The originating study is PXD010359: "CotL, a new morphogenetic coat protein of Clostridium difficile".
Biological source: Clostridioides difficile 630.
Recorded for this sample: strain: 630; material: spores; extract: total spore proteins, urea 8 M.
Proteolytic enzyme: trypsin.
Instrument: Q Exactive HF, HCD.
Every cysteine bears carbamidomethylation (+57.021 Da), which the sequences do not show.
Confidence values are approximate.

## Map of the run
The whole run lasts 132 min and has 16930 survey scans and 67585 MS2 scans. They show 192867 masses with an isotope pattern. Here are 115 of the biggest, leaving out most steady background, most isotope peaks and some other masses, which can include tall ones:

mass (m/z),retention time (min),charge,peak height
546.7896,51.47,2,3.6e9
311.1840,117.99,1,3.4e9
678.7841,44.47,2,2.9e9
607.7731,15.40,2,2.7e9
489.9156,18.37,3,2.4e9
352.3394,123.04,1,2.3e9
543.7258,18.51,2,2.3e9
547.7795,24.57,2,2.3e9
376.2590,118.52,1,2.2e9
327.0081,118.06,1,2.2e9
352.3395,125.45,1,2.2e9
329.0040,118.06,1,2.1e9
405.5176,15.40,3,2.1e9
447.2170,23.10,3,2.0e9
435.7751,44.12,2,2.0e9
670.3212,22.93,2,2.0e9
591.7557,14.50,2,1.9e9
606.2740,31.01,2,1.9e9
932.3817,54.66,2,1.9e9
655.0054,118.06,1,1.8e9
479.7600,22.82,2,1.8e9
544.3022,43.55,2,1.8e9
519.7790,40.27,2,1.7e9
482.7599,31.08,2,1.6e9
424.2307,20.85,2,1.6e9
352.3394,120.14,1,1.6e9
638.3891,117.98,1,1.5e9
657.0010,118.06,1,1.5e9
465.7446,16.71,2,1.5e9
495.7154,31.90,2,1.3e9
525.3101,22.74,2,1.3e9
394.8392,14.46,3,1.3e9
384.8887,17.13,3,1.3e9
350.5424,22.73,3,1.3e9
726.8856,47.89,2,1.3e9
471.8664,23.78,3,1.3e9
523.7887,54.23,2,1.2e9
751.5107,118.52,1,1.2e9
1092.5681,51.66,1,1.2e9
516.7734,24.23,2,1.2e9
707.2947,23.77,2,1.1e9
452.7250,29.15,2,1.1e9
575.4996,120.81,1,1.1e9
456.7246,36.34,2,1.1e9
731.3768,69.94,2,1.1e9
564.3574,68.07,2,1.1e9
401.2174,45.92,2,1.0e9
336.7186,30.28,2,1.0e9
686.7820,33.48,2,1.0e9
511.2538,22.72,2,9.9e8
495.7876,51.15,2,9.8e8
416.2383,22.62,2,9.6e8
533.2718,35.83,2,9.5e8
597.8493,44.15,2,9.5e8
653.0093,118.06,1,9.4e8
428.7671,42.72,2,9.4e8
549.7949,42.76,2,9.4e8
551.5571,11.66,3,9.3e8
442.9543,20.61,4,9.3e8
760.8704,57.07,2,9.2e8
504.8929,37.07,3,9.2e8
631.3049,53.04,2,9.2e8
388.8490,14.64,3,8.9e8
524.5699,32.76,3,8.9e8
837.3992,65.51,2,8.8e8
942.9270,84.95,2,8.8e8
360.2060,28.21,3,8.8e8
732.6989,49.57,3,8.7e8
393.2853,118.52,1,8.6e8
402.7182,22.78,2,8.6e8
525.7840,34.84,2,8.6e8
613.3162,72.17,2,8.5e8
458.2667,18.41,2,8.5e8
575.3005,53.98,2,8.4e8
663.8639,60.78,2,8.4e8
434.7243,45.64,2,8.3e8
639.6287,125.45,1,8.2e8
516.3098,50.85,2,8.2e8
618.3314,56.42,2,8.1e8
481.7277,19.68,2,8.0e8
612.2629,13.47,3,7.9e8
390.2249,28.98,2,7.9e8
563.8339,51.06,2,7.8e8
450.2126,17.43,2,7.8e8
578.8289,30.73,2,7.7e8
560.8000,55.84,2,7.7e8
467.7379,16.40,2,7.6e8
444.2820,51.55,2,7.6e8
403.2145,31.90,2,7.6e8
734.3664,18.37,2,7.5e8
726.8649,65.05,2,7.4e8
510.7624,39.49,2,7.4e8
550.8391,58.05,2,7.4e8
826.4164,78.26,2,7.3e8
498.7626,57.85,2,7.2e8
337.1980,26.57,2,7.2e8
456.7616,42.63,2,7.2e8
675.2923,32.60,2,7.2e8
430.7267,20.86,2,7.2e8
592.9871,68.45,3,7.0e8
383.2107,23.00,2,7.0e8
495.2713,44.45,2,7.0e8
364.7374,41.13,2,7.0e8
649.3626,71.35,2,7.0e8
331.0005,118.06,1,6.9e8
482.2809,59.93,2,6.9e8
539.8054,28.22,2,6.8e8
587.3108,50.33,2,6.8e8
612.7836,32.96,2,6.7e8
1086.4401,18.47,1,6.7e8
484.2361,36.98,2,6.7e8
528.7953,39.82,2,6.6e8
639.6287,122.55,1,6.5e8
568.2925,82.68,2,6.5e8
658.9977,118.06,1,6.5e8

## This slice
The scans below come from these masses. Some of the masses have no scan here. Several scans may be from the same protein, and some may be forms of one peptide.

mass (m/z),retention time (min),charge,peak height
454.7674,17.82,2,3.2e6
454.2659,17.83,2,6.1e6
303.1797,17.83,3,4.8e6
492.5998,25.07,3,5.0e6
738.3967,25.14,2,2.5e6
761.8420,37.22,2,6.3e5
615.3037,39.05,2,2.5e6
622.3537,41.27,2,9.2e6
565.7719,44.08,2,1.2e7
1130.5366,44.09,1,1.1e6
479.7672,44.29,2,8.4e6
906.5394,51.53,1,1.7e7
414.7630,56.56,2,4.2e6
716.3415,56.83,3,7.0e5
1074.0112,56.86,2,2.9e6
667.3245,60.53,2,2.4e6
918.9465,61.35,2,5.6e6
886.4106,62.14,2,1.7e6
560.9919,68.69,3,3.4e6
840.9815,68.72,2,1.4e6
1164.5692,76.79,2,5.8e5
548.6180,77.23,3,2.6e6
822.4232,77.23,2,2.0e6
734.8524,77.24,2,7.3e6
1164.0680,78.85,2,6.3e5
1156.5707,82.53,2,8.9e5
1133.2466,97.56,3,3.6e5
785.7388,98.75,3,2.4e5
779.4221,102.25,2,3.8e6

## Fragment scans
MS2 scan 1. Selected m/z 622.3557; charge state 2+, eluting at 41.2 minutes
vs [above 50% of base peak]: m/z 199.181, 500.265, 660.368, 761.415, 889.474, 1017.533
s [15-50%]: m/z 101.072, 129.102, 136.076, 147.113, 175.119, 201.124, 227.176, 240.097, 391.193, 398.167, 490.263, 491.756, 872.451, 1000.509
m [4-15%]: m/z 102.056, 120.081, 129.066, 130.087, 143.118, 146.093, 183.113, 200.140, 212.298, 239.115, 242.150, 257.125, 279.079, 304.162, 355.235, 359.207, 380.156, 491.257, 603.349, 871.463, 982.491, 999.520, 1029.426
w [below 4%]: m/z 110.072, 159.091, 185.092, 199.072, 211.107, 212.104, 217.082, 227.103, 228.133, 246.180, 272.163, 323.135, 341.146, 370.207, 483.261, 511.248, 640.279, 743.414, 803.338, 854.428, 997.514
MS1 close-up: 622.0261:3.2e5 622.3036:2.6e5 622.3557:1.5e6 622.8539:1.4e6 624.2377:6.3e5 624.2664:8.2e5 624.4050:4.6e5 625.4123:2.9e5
Assigned peaks:
* 175.119 = y1 +R
* 304.162 = y2 +E
* 391.193 = y3 +S
* 490.263 = y4 +V
* 603.349 = y5 +L
* 660.368 = y6 +G
* 761.415 = y7 +T
* 889.474 = y8 +Q
* 1017.533 = y9 +Q
* 227.176 = b2 +LI
* 355.235 = b3 +Q
* 871.463 = y8-H2O
* 872.451 = y8-NH3
* 999.520 = y9-H2O
* 1000.509 = y9-NH3
* 500.265 = y9-H2O++
* 199.181 = a2
* 199.072 = int SE-H2O
* 217.082 = int SE
* 242.150 = int IQ
* 257.125 = int QQ
* 272.163 = int TGL
* 370.207 = int IQQ
* 101.072 = Imm-Q
* 102.056 = Imm-E
Candidate: LIQQTGLVSER
Confidence: almost certain
Protein: Elongation factor 4 (lepA, Q182F4)

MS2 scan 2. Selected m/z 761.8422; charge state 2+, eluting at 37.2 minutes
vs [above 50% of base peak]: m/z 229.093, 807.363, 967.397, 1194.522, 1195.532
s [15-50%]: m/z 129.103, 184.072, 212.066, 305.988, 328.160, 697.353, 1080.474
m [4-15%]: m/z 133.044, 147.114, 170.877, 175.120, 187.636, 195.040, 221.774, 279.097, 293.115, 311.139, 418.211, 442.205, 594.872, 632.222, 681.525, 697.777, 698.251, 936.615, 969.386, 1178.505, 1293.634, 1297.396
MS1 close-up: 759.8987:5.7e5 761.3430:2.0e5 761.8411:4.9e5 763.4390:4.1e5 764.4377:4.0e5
Assigned peaks:
* 175.120 = y1 +R
* 418.211 = y3 +NE
* 807.363 = y6 +PYE
* 967.397 = y7 +C
* 1080.474 = y8 +I
* 1194.522 = y9 +N
* 229.093 = b2 +NN
* 328.160 = b3 +V
* 442.205 = b4 +N
* 212.066 = b2-NH3
* 311.139 = b3-NH3
* 293.115 = int YE
* 133.044 = Imm-C(cam)
* 1195.532 = y9 iso1
Candidate: NNVNICPYENER selected as M+1
Confidence: almost certain
Protein: Ribosomal RNA small subunit methyltransferase E (CD630_24490, Q182D6)

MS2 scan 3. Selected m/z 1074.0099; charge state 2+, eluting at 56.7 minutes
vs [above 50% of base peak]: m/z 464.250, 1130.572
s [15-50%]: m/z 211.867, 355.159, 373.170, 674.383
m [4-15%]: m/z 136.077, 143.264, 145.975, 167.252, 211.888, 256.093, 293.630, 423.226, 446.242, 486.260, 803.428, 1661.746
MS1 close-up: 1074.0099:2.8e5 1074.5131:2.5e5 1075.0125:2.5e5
Assigned peaks:
* 464.250 = y4
* 674.383 = y6 +PL
* 803.428 = y7 +E
* 1130.572 = y10 +PTE
* 1661.746 = y15
* 373.170 = b4
* 486.260 = b5 +I
* 446.242 = y4-H2O
* 355.159 = b4-H2O
* 136.077 = Imm-Y
Candidate: VGDTITDSNNPTEEPLPGYK
Confidence: highly likely
Protein: Elongation factor 4 (lepA, Q182F4)

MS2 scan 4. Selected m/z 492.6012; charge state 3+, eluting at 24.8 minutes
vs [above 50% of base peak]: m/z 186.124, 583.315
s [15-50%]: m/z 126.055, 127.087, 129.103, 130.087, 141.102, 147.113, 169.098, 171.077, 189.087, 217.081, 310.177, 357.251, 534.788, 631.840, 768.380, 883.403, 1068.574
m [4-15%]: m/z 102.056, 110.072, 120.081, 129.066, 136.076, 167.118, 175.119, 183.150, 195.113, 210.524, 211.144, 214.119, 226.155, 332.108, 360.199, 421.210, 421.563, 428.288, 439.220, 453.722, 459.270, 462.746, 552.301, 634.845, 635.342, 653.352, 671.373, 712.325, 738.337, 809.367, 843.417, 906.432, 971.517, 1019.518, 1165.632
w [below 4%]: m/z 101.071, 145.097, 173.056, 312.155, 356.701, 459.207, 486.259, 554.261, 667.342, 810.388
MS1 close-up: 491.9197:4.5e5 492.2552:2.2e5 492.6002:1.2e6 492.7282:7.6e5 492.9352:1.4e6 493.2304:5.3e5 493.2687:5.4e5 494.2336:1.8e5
Assigned peaks:
* 147.113 = y1 +K
* 357.251 = y3 +PL
* 428.288 = y4 +A
* 671.373 = y6 +NE
* 843.417 = y8 +GD
* 971.517 = y9 +K
* 486.259 = y9++
* 1068.574 = y10 +P
* 534.788 = y10++
* 1165.632 = y11 +P
* 583.315 = y11++
* 631.840 = y12++ +P
* 421.563 = y12+++
* 214.119 = b2 +NV
* 129.103 = y1-H2O
* 130.087 = y1-NH3
* 768.380 = y7-H2O
* 186.124 = a2
* 141.102 = int AP-CO
* 167.118 = int PP-CO
* 169.098 = int AP
* 173.056 = int GD
* 183.150 = int PL-CO
* 195.113 = int PP
* 211.144 = int PL
* 226.155 = int PK
* 102.056 = Imm-E
Candidate: NVPPPKGDNEAPLK
Confidence: almost certain
Protein: Elongation factor 4 (lepA, Q182F4)

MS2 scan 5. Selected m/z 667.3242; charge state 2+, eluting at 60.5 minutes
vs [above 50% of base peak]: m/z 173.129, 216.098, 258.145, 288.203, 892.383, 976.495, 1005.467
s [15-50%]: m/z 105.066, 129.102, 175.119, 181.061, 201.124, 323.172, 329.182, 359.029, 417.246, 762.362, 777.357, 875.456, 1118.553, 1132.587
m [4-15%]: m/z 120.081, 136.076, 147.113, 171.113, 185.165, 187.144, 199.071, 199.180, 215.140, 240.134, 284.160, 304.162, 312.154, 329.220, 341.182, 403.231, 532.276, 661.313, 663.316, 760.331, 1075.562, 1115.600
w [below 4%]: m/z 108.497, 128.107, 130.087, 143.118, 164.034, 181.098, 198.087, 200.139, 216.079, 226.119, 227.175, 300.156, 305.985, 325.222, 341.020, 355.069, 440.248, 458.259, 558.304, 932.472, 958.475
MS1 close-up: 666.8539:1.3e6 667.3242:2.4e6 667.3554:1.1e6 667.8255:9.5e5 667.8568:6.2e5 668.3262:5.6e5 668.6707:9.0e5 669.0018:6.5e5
Assigned peaks:
* 175.119 = y1 +R
* 304.162 = y2 +E
* 417.246 = y3 +L
* 532.276 = y4 +D
* 663.316 = y5 +M
* 777.357 = y6 +N
* 892.383 = y7 +D
* 1005.467 = y8 +L
* 1118.553 = y9 +L
* 216.098 = b2 +SQ
* 329.182 = b3 +L
* 760.331 = y6-NH3
* 198.087 = b2-H2O
* 199.071 = b2-NH3
* 312.154 = b3-NH3
Candidate: SQLLDNMDLER
Confidence: almost certain
Protein: Elongation factor 4 (lepA, Q182F4)
Apparently also in the isolation window: SLGVTITEEDIR, 2+, precursor 666.85. Ions: b2 201.124, b3 258.145, y2 288.203, y3 403.231, b5 458.259, y5 661.313, y6 762.362, y8 976.495, y9 1075.562, y10 1132.587

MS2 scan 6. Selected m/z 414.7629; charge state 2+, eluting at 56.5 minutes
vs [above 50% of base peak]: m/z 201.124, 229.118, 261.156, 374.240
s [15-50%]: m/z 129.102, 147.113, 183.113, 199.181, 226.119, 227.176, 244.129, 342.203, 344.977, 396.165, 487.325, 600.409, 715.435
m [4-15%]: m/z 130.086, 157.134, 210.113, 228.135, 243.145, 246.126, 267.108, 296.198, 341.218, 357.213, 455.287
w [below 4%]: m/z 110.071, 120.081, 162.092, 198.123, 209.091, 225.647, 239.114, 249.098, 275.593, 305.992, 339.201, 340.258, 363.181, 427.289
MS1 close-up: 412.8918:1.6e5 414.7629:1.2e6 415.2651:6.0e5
Assigned peaks:
* 147.113 = y1 +K
* 261.156 = y2 +N
* 374.240 = y3 +I
* 487.325 = y4 +L
* 600.409 = y5 +I
* 715.435 = y6 +D
* 229.118 = b2 +LD
* 342.203 = b3 +I
* 455.287 = b4 +L
* 129.102 = y1-H2O
* 130.086 = y1-NH3
* 243.145 = y2-H2O
* 244.129 = y2-NH3
* 357.213 = y3-NH3
* 201.124 = a2
* 427.289 = a4
* 199.181 = int IL-CO
* 227.176 = int IL
* 228.135 = int IN
* 340.258 = int ILI
* 341.218 = int LIN
Candidate: LDILINK
Confidence: highly likely
Protein: Elongation factor 4 (lepA, Q182F4)

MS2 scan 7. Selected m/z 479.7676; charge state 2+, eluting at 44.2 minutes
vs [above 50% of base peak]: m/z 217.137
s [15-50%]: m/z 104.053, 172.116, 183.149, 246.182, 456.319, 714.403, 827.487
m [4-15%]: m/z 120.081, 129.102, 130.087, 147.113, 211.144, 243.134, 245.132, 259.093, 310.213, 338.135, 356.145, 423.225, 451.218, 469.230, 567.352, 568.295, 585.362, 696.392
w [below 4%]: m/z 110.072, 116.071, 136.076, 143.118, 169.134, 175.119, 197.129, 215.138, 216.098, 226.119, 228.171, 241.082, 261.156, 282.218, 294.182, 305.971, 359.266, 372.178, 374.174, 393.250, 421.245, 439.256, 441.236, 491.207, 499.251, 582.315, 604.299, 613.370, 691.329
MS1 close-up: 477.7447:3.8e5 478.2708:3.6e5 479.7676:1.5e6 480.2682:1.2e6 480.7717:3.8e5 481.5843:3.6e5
Assigned peaks:
* 147.113 = y1 +K
* 246.182 = y2 +V
* 359.266 = y3 +I
* 456.319 = y4 +P
* 585.362 = y5 +E
* 714.403 = y6 +E
* 827.487 = y7 +I
* 245.132 = b2 +MI
* 374.174 = b3 +E
* 129.102 = y1-H2O
* 130.087 = y1-NH3
* 228.171 = y2-H2O
* 567.352 = y5-H2O
* 696.392 = y6-H2O
* 217.137 = a2
* 183.149 = int PI-CO
* 211.144 = int PI
* 215.138 = int IE-CO
* 241.082 = int EE-H2O
* 243.134 = int IE
* 259.093 = int EE
* 310.213 = int PIV
* 338.135 = int EEP-H2O
* 356.145 = int EEP
* 372.178 = int IEE
* 439.256 = int EPIV
* 469.230 = int IEEP
* 104.053 = Imm-M
Candidate: MIEEPIVK
Confidence: almost certain
Protein: Elongation factor 4 (lepA, Q182F4)

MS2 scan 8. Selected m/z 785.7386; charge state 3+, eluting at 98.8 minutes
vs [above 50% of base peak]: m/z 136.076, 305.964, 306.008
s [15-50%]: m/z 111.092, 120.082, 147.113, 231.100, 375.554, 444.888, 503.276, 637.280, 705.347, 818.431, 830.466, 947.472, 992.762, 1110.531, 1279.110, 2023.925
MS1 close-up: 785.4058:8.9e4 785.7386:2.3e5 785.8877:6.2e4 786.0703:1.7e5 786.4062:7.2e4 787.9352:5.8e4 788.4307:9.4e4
Assigned peaks:
* 147.113 = y1 +K
* 503.276 = y5
* 705.347 = y7 +SD
* 818.431 = y8 +L
* 1110.531 = y10 +YE
* 231.100 = b2 +TE
* 947.472 = b10
* 136.076 = Imm-Y
Candidate: TETASVVASTIALYELSDLGGEK selected as M+1
Confidence: highly likely
Protein: Ribosomal RNA small subunit methyltransferase E (CD630_24490, Q182D6)

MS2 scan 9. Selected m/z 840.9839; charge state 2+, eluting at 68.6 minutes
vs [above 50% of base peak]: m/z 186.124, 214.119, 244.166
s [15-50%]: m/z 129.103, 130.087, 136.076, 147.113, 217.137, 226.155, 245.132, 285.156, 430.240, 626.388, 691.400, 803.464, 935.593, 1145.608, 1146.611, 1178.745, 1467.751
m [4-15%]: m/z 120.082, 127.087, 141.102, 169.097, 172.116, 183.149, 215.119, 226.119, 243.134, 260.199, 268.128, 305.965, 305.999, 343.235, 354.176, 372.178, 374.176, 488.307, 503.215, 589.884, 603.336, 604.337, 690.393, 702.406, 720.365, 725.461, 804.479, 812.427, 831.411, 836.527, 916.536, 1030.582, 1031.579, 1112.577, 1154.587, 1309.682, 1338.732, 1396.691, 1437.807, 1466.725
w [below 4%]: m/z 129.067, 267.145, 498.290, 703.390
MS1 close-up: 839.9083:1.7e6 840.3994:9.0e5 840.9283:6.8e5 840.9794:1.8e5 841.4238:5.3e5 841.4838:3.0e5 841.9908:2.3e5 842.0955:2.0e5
Compared with scan 7, the neutral mass is about 722.43 Da heavier. The peaks in common include scan 7's b2, b3 and y1. Shifted by that mass: that scan's y4 to 1178.745 (y11 here).
Assigned peaks:
* 147.113 = y1 +K
* 244.166 = y2 +P
* 343.235 = y3 +V
* 1178.745 = y11
* 589.884 = y11++
* 245.132 = b2 +MI
* 374.176 = b3 +E
* 503.215 = b4 +E
* 812.427 = b7 +PIV
* 1112.577 = b10 +KGD
* 1338.732 = b12 +II
* 1437.807 = b13 +V
* 129.103 = y1-H2O
* 130.087 = y1-NH3
* 226.155 = y2-H2O
* 217.137 = a2
* 372.178 = int IEE
Candidate: MIEEPIVKGDIIVPK
Confidence: almost certain
Protein: Elongation factor 4 (lepA, Q182F4)

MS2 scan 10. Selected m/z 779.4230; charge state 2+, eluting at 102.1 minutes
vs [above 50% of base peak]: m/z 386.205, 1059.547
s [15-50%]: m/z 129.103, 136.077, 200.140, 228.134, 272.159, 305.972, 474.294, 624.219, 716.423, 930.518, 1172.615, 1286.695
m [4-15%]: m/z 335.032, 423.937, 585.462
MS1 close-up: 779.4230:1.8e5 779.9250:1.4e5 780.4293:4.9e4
Assigned peaks:
* 474.294 = y4
* 716.423 = y6 +LE
* 930.518 = y8 +DV
* 1286.695 = y11 +NIE
* 272.159 = b3 +TGL
* 386.205 = b4 +N
* 129.103 = y1-H2O
* 200.140 = int LN-CO
* 228.134 = int LN
Candidate: TGLNIEDVLEDIVK
Confidence: highly likely
Protein: Elongation factor 4 (lepA, Q182F4)

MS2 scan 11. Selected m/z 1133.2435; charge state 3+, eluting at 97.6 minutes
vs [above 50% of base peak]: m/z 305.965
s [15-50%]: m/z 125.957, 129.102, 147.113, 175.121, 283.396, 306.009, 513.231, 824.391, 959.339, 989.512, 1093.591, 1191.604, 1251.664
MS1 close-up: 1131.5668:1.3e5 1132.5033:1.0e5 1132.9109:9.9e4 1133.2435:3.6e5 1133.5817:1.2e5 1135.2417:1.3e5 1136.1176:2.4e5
Assigned peaks:
* 147.113 = y1 +K
* 1093.591 = y11
* 1251.664 = y13 +SA
* 1191.604 = b11
* 129.102 = y1-H2O
* 513.231 = int PGQTE
Candidate: KFEVTEVGVMAPGQTELSELSAGDVGYIAASIK selected as M+1
Confidence: about even
Other possibilities: KFEVTEVGVMAPGQ(deam)TELSELSAGDVGYIAASIK [less likely]
A deamidated peptide is hard to tell from a heavier isotope of the unmodified one.
Protein: Elongation factor 4 (lepA, Q182F4), if the peptide is right

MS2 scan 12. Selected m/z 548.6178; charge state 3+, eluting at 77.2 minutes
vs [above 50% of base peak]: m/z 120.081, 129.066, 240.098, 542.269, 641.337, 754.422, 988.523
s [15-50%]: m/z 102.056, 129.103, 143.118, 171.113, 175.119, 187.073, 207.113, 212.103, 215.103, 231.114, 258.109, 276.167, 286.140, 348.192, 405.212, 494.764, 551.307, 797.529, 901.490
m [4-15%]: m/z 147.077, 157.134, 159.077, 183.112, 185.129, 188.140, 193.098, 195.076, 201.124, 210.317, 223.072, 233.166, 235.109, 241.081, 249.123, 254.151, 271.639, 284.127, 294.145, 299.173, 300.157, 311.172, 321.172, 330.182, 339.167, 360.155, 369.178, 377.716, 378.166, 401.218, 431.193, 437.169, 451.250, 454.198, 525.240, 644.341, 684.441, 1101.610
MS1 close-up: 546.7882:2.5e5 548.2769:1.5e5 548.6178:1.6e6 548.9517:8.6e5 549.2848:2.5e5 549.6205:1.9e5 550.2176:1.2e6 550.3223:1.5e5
Assigned peaks:
* 175.119 = y1 +R
* 276.167 = y2 +T
* 405.212 = y3 +E
* 542.269 = y4 +H
* 271.639 = y4++
* 641.337 = y5 +V
* 321.172 = y5++
* 754.422 = y6 +I
* 377.716 = y6++
* 901.490 = y7 +F
* 451.250 = y7++
* 988.523 = y8 +S
* 494.764 = y8++
* 1101.610 = y9 +L
* 551.307 = y9++
* 644.341 = y11++ +DA
* 258.109 = b2 +EQ
* 240.098 = b2-H2O
* 241.081 = b2-NH3
* 339.167 = b3-H2O
* 454.198 = b4-H2O
* 102.056 = a1
* 157.134 = int AL-CO
* 159.077 = int DA-CO
* 183.112 = int LS-H2O
* 185.129 = int AL
* 187.073 = int DA
* 201.124 = int LS
* 207.113 = int SF-CO
* 215.103 = int VD
* 235.109 = int SF
* 286.140 = int VDA
* 300.157 = int DAL
* 330.182 = int LSF-H2O
* 348.192 = int LSF
* 120.081 = Imm-F
Candidate: EQVDALSFIVHETR
Confidence: almost certain
Protein: Elongation factor 4 (lepA, Q182F4)

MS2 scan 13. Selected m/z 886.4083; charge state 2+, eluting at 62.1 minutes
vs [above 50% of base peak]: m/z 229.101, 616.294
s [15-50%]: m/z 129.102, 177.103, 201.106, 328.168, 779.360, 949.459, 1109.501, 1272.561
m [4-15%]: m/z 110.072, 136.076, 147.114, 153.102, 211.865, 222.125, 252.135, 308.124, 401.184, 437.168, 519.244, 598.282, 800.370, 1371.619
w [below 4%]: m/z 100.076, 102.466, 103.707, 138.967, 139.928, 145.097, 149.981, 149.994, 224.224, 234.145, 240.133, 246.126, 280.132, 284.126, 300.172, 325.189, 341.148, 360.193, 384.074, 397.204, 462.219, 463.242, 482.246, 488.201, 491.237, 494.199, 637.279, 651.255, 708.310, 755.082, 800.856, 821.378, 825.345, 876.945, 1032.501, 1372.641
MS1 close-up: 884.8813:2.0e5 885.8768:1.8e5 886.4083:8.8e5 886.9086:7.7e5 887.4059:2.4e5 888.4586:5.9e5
Assigned peaks:
* 147.114 = y1 +K
* 462.219 = y4 +EGE
* 519.244 = y5 +G
* 616.294 = y6 +P
* 779.360 = y7 +Y
* 949.459 = y9 +GI
* 1109.501 = y10 +C
* 1272.561 = y11 +Y
* 1371.619 = y12 +V
* 800.370 = y14++ +PM
* 401.184 = b4
* 129.102 = y1-H2O
* 598.282 = y6-H2O
* 252.135 = b3-H2O
* 482.246 = b5-H2O
* 145.097 = a2
* 201.106 = int PM-CO
* 229.101 = int PM
* 284.126 = int PGE
* 328.168 = int PMV
* 341.148 = int PGEG
* 491.237 = int PMVY
* 136.076 = Imm-Y
Candidate: ATPMVYCGIYPGEGEK
Confidence: almost certain
Protein: Elongation factor 4 (lepA, Q182F4)

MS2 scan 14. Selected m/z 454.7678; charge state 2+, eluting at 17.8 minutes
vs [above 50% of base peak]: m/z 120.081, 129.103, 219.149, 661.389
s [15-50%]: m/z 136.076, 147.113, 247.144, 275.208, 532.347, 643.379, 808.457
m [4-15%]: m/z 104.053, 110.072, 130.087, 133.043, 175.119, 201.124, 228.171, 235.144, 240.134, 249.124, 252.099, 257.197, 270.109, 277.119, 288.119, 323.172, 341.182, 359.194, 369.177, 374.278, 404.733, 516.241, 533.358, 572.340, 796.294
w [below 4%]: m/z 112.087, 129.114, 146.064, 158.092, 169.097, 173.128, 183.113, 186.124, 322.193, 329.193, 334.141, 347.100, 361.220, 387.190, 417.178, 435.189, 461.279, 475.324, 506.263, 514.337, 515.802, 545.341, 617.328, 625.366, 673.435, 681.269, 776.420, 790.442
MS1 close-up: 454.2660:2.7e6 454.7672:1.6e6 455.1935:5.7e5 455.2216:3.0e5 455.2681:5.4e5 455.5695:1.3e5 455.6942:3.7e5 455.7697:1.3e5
Assigned peaks:
* 147.113 = y1 +K
* 275.208 = y2 +K
* 374.278 = y3 +V
* 475.324 = y4 +T
* 532.347 = y5 +G
* 661.389 = y6 +E
* 808.457 = y7 +F
* 404.733 = y7++
* 247.144 = b2 +VF
* 129.103 = y1-H2O
* 130.087 = y1-NH3
* 257.197 = y2-H2O
* 514.337 = y5-H2O
* 643.379 = y6-H2O
* 322.193 = y6-H2O++
* 790.442 = y7-H2O
* 516.241 = b5-H2O
* 219.149 = a2
* 173.128 = int TV-CO
* 183.113 = int TV-H2O
* 201.124 = int TV
* 228.171 = int VK
* 249.124 = int FE-CO
* 270.109 = int EGT-H2O
* 277.119 = int FE
* 288.119 = int EGT
* 334.141 = int FEG
* 387.190 = int EGTV
* 435.189 = int FEGT
* 120.081 = Imm-F
Candidate: VFEGTVKK selected as M+1
Confidence: almost certain
Protein: Elongation factor 4 (lepA, Q182F4)

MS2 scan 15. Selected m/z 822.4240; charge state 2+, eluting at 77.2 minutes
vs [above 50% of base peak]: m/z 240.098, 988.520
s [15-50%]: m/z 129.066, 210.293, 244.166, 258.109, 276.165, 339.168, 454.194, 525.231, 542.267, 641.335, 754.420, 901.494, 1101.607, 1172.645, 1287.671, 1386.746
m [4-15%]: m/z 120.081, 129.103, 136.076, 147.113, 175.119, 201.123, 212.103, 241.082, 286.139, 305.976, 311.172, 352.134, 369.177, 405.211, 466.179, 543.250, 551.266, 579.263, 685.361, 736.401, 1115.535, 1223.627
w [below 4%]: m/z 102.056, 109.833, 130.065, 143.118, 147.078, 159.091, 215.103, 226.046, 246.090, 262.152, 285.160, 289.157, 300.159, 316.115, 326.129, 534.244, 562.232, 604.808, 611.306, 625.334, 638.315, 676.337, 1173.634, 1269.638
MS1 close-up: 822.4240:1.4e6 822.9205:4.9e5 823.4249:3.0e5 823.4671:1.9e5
The same neutral mass as scan 12, at another charge and at about the same time. The peaks in common include that scan's y2, y3, y4, y5, y6, y7, y8 and y9.
Assigned peaks:
* 175.119 = y1 +R
* 276.165 = y2 +T
* 405.211 = y3 +E
* 542.267 = y4 +H
* 641.335 = y5 +V
* 754.420 = y6 +I
* 901.494 = y7 +F
* 988.520 = y8 +S
* 1101.607 = y9 +L
* 1172.645 = y10 +A
* 1287.671 = y11 +D
* 1386.746 = y12 +V
* 258.109 = b2 +EQ
* 543.250 = b5 +VDA
* 736.401 = y6-H2O
* 1269.638 = y11-H2O
* 685.361 = y12-NH3++
* 240.098 = b2-H2O
* 241.082 = b2-NH3
* 339.168 = b3-H2O
* 454.194 = b4-H2O
* 525.231 = b5-H2O
* 638.315 = b6-H2O
* 611.306 = b11-H2O++
* 676.337 = b12-NH3++
* 102.056 = a1
* 201.123 = int LS
* 215.103 = int VD
* 286.139 = int VDA
* 120.081 = Imm-F
Candidate: EQVDALSFIVHETR
Confidence: almost certain
Protein: Elongation factor 4 (lepA, Q182F4)

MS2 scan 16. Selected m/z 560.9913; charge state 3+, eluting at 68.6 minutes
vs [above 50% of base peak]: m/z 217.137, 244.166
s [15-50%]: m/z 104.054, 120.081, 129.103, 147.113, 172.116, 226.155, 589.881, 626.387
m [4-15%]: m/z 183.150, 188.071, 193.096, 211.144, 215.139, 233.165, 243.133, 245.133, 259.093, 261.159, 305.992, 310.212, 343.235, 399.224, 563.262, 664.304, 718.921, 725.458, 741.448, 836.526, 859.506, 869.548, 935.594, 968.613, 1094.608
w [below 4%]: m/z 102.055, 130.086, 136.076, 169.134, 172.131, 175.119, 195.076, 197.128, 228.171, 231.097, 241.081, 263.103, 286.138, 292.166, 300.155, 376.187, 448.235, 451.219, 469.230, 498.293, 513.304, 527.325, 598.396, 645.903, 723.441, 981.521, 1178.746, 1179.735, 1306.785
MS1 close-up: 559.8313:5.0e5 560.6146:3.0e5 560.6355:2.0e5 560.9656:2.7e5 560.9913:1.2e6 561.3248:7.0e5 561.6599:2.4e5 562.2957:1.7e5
Same neutral mass as scan 9, in a different charge state and at about the same time. Recurring here: scan 9's b2, y1, y2, y3, y11 and y11++.
Assigned peaks:
* 147.113 = y1 +K
* 244.166 = y2 +P
* 343.235 = y3 +V
* 741.448 = y7
* 869.548 = y8 +K
* 968.613 = y9 +V
* 1178.746 = y11 +PI
* 589.881 = y11++
* 718.921 = y13++ +EE
* 245.133 = b2 +MI
* 129.103 = y1-H2O
* 130.086 = y1-NH3
* 226.155 = y2-H2O
* 723.441 = y7-H2O
* 217.137 = a2
* 169.134 = int VP-CO
* 183.150 = int PI-CO
* 197.128 = int VP
* 211.144 = int PI
* 215.139 = int IE-CO
* 228.171 = int VK
* 231.097 = int EE-CO
* 241.081 = int EE-H2O
* 243.133 = int IE
* 259.093 = int EE
* 286.138 = int GDI
* 310.212 = int PIV
* 399.224 = int GDII
* 469.230 = int IEEP
* 102.055 = Imm-E
* 104.054 = Imm-M
Candidate: MIEEPIVKGDIIVPK
Confidence: almost certain
Protein: Elongation factor 4 (lepA, Q182F4)

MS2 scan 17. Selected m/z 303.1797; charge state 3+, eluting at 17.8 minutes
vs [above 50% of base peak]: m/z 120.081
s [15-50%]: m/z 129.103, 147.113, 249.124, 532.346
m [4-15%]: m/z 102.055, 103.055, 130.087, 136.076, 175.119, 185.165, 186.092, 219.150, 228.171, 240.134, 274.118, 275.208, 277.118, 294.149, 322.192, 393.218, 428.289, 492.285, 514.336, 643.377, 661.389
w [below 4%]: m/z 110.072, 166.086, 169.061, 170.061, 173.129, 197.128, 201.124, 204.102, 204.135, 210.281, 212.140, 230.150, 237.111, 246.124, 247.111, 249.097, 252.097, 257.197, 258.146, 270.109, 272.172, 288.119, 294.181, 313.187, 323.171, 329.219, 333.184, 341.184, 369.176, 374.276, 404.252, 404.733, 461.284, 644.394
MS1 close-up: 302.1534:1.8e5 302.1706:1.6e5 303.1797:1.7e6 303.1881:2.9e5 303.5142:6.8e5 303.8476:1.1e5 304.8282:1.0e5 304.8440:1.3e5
Assigned peaks:
* 147.113 = y1 +K
* 275.208 = y2 +K
* 374.276 = y3 +V
* 532.346 = y5 +GT
* 661.389 = y6 +E
* 404.733 = y7++ +F
* 129.103 = y1-H2O
* 130.087 = y1-NH3
* 257.197 = y2-H2O
* 514.336 = y5-H2O
* 643.377 = y6-H2O
* 322.192 = y6-H2O++
* 219.150 = a2
* 173.129 = int TV-CO
* 201.124 = int TV
* 228.171 = int VK
* 240.134 = int GTV-H2O
* 249.124 = int FE-CO
* 258.146 = int GTV
* 270.109 = int EGT-H2O
* 277.118 = int FE
* 288.119 = int EGT
* 329.219 = int TVK
* 102.055 = Imm-E
* 120.081 = Imm-F
Candidate: VFEGTVKK
Confidence: almost certain
Protein: Elongation factor 4 (lepA, Q182F4)

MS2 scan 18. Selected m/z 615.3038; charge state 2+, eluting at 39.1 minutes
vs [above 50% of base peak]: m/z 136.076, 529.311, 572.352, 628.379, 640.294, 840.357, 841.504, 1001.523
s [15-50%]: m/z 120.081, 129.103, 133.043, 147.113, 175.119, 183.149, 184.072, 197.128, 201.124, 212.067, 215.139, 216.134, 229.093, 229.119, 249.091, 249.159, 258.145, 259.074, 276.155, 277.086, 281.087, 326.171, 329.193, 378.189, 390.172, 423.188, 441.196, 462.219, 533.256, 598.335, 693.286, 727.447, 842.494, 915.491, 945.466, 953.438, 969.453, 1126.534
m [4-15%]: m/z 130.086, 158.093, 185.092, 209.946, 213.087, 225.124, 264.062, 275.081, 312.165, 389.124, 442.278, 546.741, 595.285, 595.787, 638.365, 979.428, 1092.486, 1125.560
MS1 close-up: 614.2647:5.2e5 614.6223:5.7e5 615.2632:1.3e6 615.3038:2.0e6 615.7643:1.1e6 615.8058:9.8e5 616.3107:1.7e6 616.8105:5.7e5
Assigned peaks:
* 175.119 = y1 +R
* 329.193 = y3 +GP
* 442.278 = y4 +L
* 529.311 = y5 +S
* 628.379 = y6 +V
* 727.447 = y7 +V
* 1001.523 = y9 +CN
* 229.093 = b2 +NN
* 389.124 = b3 +C
* 158.093 = y1-NH3
* 312.165 = y3-NH3
* 212.067 = b2-NH3
* 258.145 = int SLG
* 133.043 = Imm-C(cam)
Candidate: NNCNVVSLGPR
Confidence: almost certain
Protein: Ribosomal RNA small subunit methyltransferase E (CD630_24490, Q182D6)

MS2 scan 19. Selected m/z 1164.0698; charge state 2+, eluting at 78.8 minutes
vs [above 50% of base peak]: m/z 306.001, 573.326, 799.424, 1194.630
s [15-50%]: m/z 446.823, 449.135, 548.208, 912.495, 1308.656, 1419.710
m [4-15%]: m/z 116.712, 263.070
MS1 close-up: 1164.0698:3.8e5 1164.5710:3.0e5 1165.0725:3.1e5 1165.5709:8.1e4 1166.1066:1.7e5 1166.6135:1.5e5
Assigned peaks:
* 573.326 = y5
* 799.424 = y7 +PE
* 912.495 = y8 +L
* 1194.630 = y11 +PAN
* 1308.656 = y12 +N
* 263.070 = b2 +M(ox)D
* 449.135 = b4 +GE
* 548.208 = b5 +V
* 1419.710 = y13-NH3
Candidate: M(ox)DGEVVMIQNPANLPEPSEIK
Confidence: highly likely
Protein: Elongation factor 4 (lepA, Q182F4)

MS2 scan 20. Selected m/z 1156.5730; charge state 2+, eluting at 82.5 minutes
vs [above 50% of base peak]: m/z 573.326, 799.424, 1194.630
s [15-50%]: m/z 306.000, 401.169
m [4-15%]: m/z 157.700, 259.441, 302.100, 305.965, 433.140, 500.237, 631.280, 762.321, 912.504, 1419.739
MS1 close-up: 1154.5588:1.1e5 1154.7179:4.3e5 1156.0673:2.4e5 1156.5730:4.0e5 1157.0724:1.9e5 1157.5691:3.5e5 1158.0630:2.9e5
Assigned peaks:
* 573.326 = y5
* 799.424 = y7 +PE
* 912.504 = y8 +L
* 1194.630 = y11 +PAN
* 433.140 = b4
* 631.280 = b6 +VV
* 762.321 = b7 +M
* 1419.739 = y13-NH3
* 302.100 = int DGE
* 401.169 = int DGEV
Candidate: MDGEVVMIQNPANLPEPSEIK selected as M+1
Confidence: highly likely
Protein: Elongation factor 4 (lepA, Q182F4)

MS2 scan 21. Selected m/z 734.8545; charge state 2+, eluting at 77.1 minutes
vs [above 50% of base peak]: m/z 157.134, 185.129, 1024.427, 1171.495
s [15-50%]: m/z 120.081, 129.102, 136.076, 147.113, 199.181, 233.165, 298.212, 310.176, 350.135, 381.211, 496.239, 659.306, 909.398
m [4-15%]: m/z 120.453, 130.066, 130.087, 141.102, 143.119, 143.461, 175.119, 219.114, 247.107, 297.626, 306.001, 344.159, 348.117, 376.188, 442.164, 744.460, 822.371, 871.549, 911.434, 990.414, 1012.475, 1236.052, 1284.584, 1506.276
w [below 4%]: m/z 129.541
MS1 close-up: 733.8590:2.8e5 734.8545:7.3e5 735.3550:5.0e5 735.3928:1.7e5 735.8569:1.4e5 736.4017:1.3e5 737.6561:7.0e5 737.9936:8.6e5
Assigned peaks:
* 147.113 = y1 +K
* 310.176 = y2 +Y
* 381.211 = y3 +A
* 496.239 = y4 +D
* 659.306 = y5 +Y
* 822.371 = y6 +Y
* 909.398 = y7 +S
* 1024.427 = y8 +D
* 1171.495 = y9 +F
* 1284.584 = y10 +I
* 185.129 = b2 +AL
* 298.212 = b3 +I
* 129.102 = y1-H2O
* 130.087 = y1-NH3
* 157.134 = a2
* 350.135 = int FDS
* 376.188 = int IFD
* 442.164 = int YYD
* 120.081 = Imm-F
* 136.076 = Imm-Y
Candidate: ALIFDSYYDAYK
Confidence: almost certain
Protein: Elongation factor 4 (lepA, Q182F4)

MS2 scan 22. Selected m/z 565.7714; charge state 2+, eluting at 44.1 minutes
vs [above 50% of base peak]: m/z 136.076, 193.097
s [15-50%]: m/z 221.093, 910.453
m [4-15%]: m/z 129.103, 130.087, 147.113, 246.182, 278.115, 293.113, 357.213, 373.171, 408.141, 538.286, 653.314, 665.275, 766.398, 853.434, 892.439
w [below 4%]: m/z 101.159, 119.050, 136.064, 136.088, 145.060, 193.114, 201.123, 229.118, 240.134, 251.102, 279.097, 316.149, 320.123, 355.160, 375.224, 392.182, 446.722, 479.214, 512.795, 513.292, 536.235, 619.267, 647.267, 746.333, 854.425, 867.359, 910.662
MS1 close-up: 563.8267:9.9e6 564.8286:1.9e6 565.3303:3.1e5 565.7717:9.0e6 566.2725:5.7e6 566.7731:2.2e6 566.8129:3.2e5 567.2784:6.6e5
Assigned peaks:
* 147.113 = y1 +K
* 246.182 = y2 +V
* 375.224 = y3 +E
* 538.286 = y4 +Y
* 653.314 = y5 +D
* 766.398 = y6 +L
* 853.434 = y7 +S
* 910.453 = y8 +G
* 221.093 = b2 +GY
* 278.115 = b3 +G
* 129.103 = y1-H2O
* 130.087 = y1-NH3
* 357.213 = y3-H2O
* 892.439 = y8-H2O
* 446.722 = y8-H2O++
* 867.359 = b8-H2O
* 193.097 = a2
* 145.060 = int GS
* 201.123 = int SL
* 229.118 = int LD
* 251.102 = int DY-CO
* 279.097 = int DY
* 293.113 = int YE
* 316.149 = int SLD
* 373.171 = int GSLD
* 392.182 = int LDY
* 408.141 = int DYE
* 479.214 = int SLDY
* 136.076 = Imm-Y
Candidate: GYGSLDYEVK
Confidence: almost certain
Protein: Elongation factor 4 (lepA, Q182F4)

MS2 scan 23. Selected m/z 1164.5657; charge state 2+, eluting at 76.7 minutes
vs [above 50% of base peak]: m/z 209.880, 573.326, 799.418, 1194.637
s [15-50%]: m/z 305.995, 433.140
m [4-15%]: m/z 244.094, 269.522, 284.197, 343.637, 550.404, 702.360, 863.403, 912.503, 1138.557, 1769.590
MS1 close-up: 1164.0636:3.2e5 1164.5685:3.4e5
Assigned peaks:
* 573.326 = y5
* 702.360 = y6 +E
* 799.418 = y7 +P
* 912.503 = y8 +L
* 1194.637 = y11 +PAN
* 433.140 = b4
Candidate: MDGEVVM(ox)IQNPANLPEPSEIK selected as M+1
Confidence: highly likely
Protein: Elongation factor 4 (lepA, Q182F4)

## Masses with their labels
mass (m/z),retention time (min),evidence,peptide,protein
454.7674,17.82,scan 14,VFEGTVKK selected as M+1,lepA
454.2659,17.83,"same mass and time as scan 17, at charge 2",VFEGTVKK,lepA
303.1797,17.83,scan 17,VFEGTVKK,lepA
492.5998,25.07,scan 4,NVPPPKGDNEAPLK,lepA
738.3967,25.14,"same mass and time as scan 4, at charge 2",NVPPPKGDNEAPLK,lepA
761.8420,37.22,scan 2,NNVNICPYENER selected as M+1,Ribosomal RNA small subunit methyltransferase E (Q182D6)
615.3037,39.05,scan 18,NNCNVVSLGPR,Ribosomal RNA small subunit methyltransferase E (Q182D6)
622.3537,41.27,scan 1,LIQQTGLVSER,lepA
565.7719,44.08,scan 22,GYGSLDYEVK,lepA
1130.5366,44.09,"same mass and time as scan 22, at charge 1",GYGSLDYEVK,lepA
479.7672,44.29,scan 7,MIEEPIVK,lepA
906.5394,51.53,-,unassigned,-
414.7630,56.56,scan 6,LDILINK,lepA
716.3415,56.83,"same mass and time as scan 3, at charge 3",VGDTITDSNNPTEEPLPGYK,lepA
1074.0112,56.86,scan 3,VGDTITDSNNPTEEPLPGYK,lepA
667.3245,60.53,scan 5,SQLLDNMDLER,lepA
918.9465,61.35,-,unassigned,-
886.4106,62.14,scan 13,ATPMVYCGIYPGEGEK,lepA
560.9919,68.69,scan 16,MIEEPIVKGDIIVPK,lepA
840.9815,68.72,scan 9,MIEEPIVKGDIIVPK,lepA
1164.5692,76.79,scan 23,MDGEVVM(ox)IQNPANLPEPSEIK selected as M+1,lepA
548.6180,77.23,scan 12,EQVDALSFIVHETR,lepA
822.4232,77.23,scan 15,EQVDALSFIVHETR,lepA
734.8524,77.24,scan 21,ALIFDSYYDAYK,lepA
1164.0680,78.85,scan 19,M(ox)DGEVVMIQNPANLPEPSEIK,lepA
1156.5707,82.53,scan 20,MDGEVVMIQNPANLPEPSEIK selected as M+1,lepA
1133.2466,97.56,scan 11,KFEVTEVGVMAPGQTELSELSAGDVGYIAASIK selected as M+1 (uncertain),"lepA, if the peptide is right"
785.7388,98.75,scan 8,TETASVVASTIALYELSDLGGEK selected as M+1,Ribosomal RNA small subunit methyltransferase E (Q182D6)
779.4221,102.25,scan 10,TGLNIEDVLEDIVK,lepA

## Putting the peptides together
- Scans 1, 3, 4, 5, 6, 7, 9, 10, 12, 13, 14, 15, 16, 17, 19, 20, 21, 22 and 23: 14 peptides of Elongation factor 4 (lepA, Q182F4). These scans cover residues 28-38, 42-52, 169-208, 216-223, 274-293, 295-310, 381-416, 469-478 and 488-508 of its 601 residues. Scan 11 may belong here too.
- Scans 2, 8 and 18: 3 peptides of Ribosomal RNA small subunit methyltransferase E (CD630_24490, Q182D6). These scans cover residues 166-177, 216-226 and 230-252 of its 252 residues.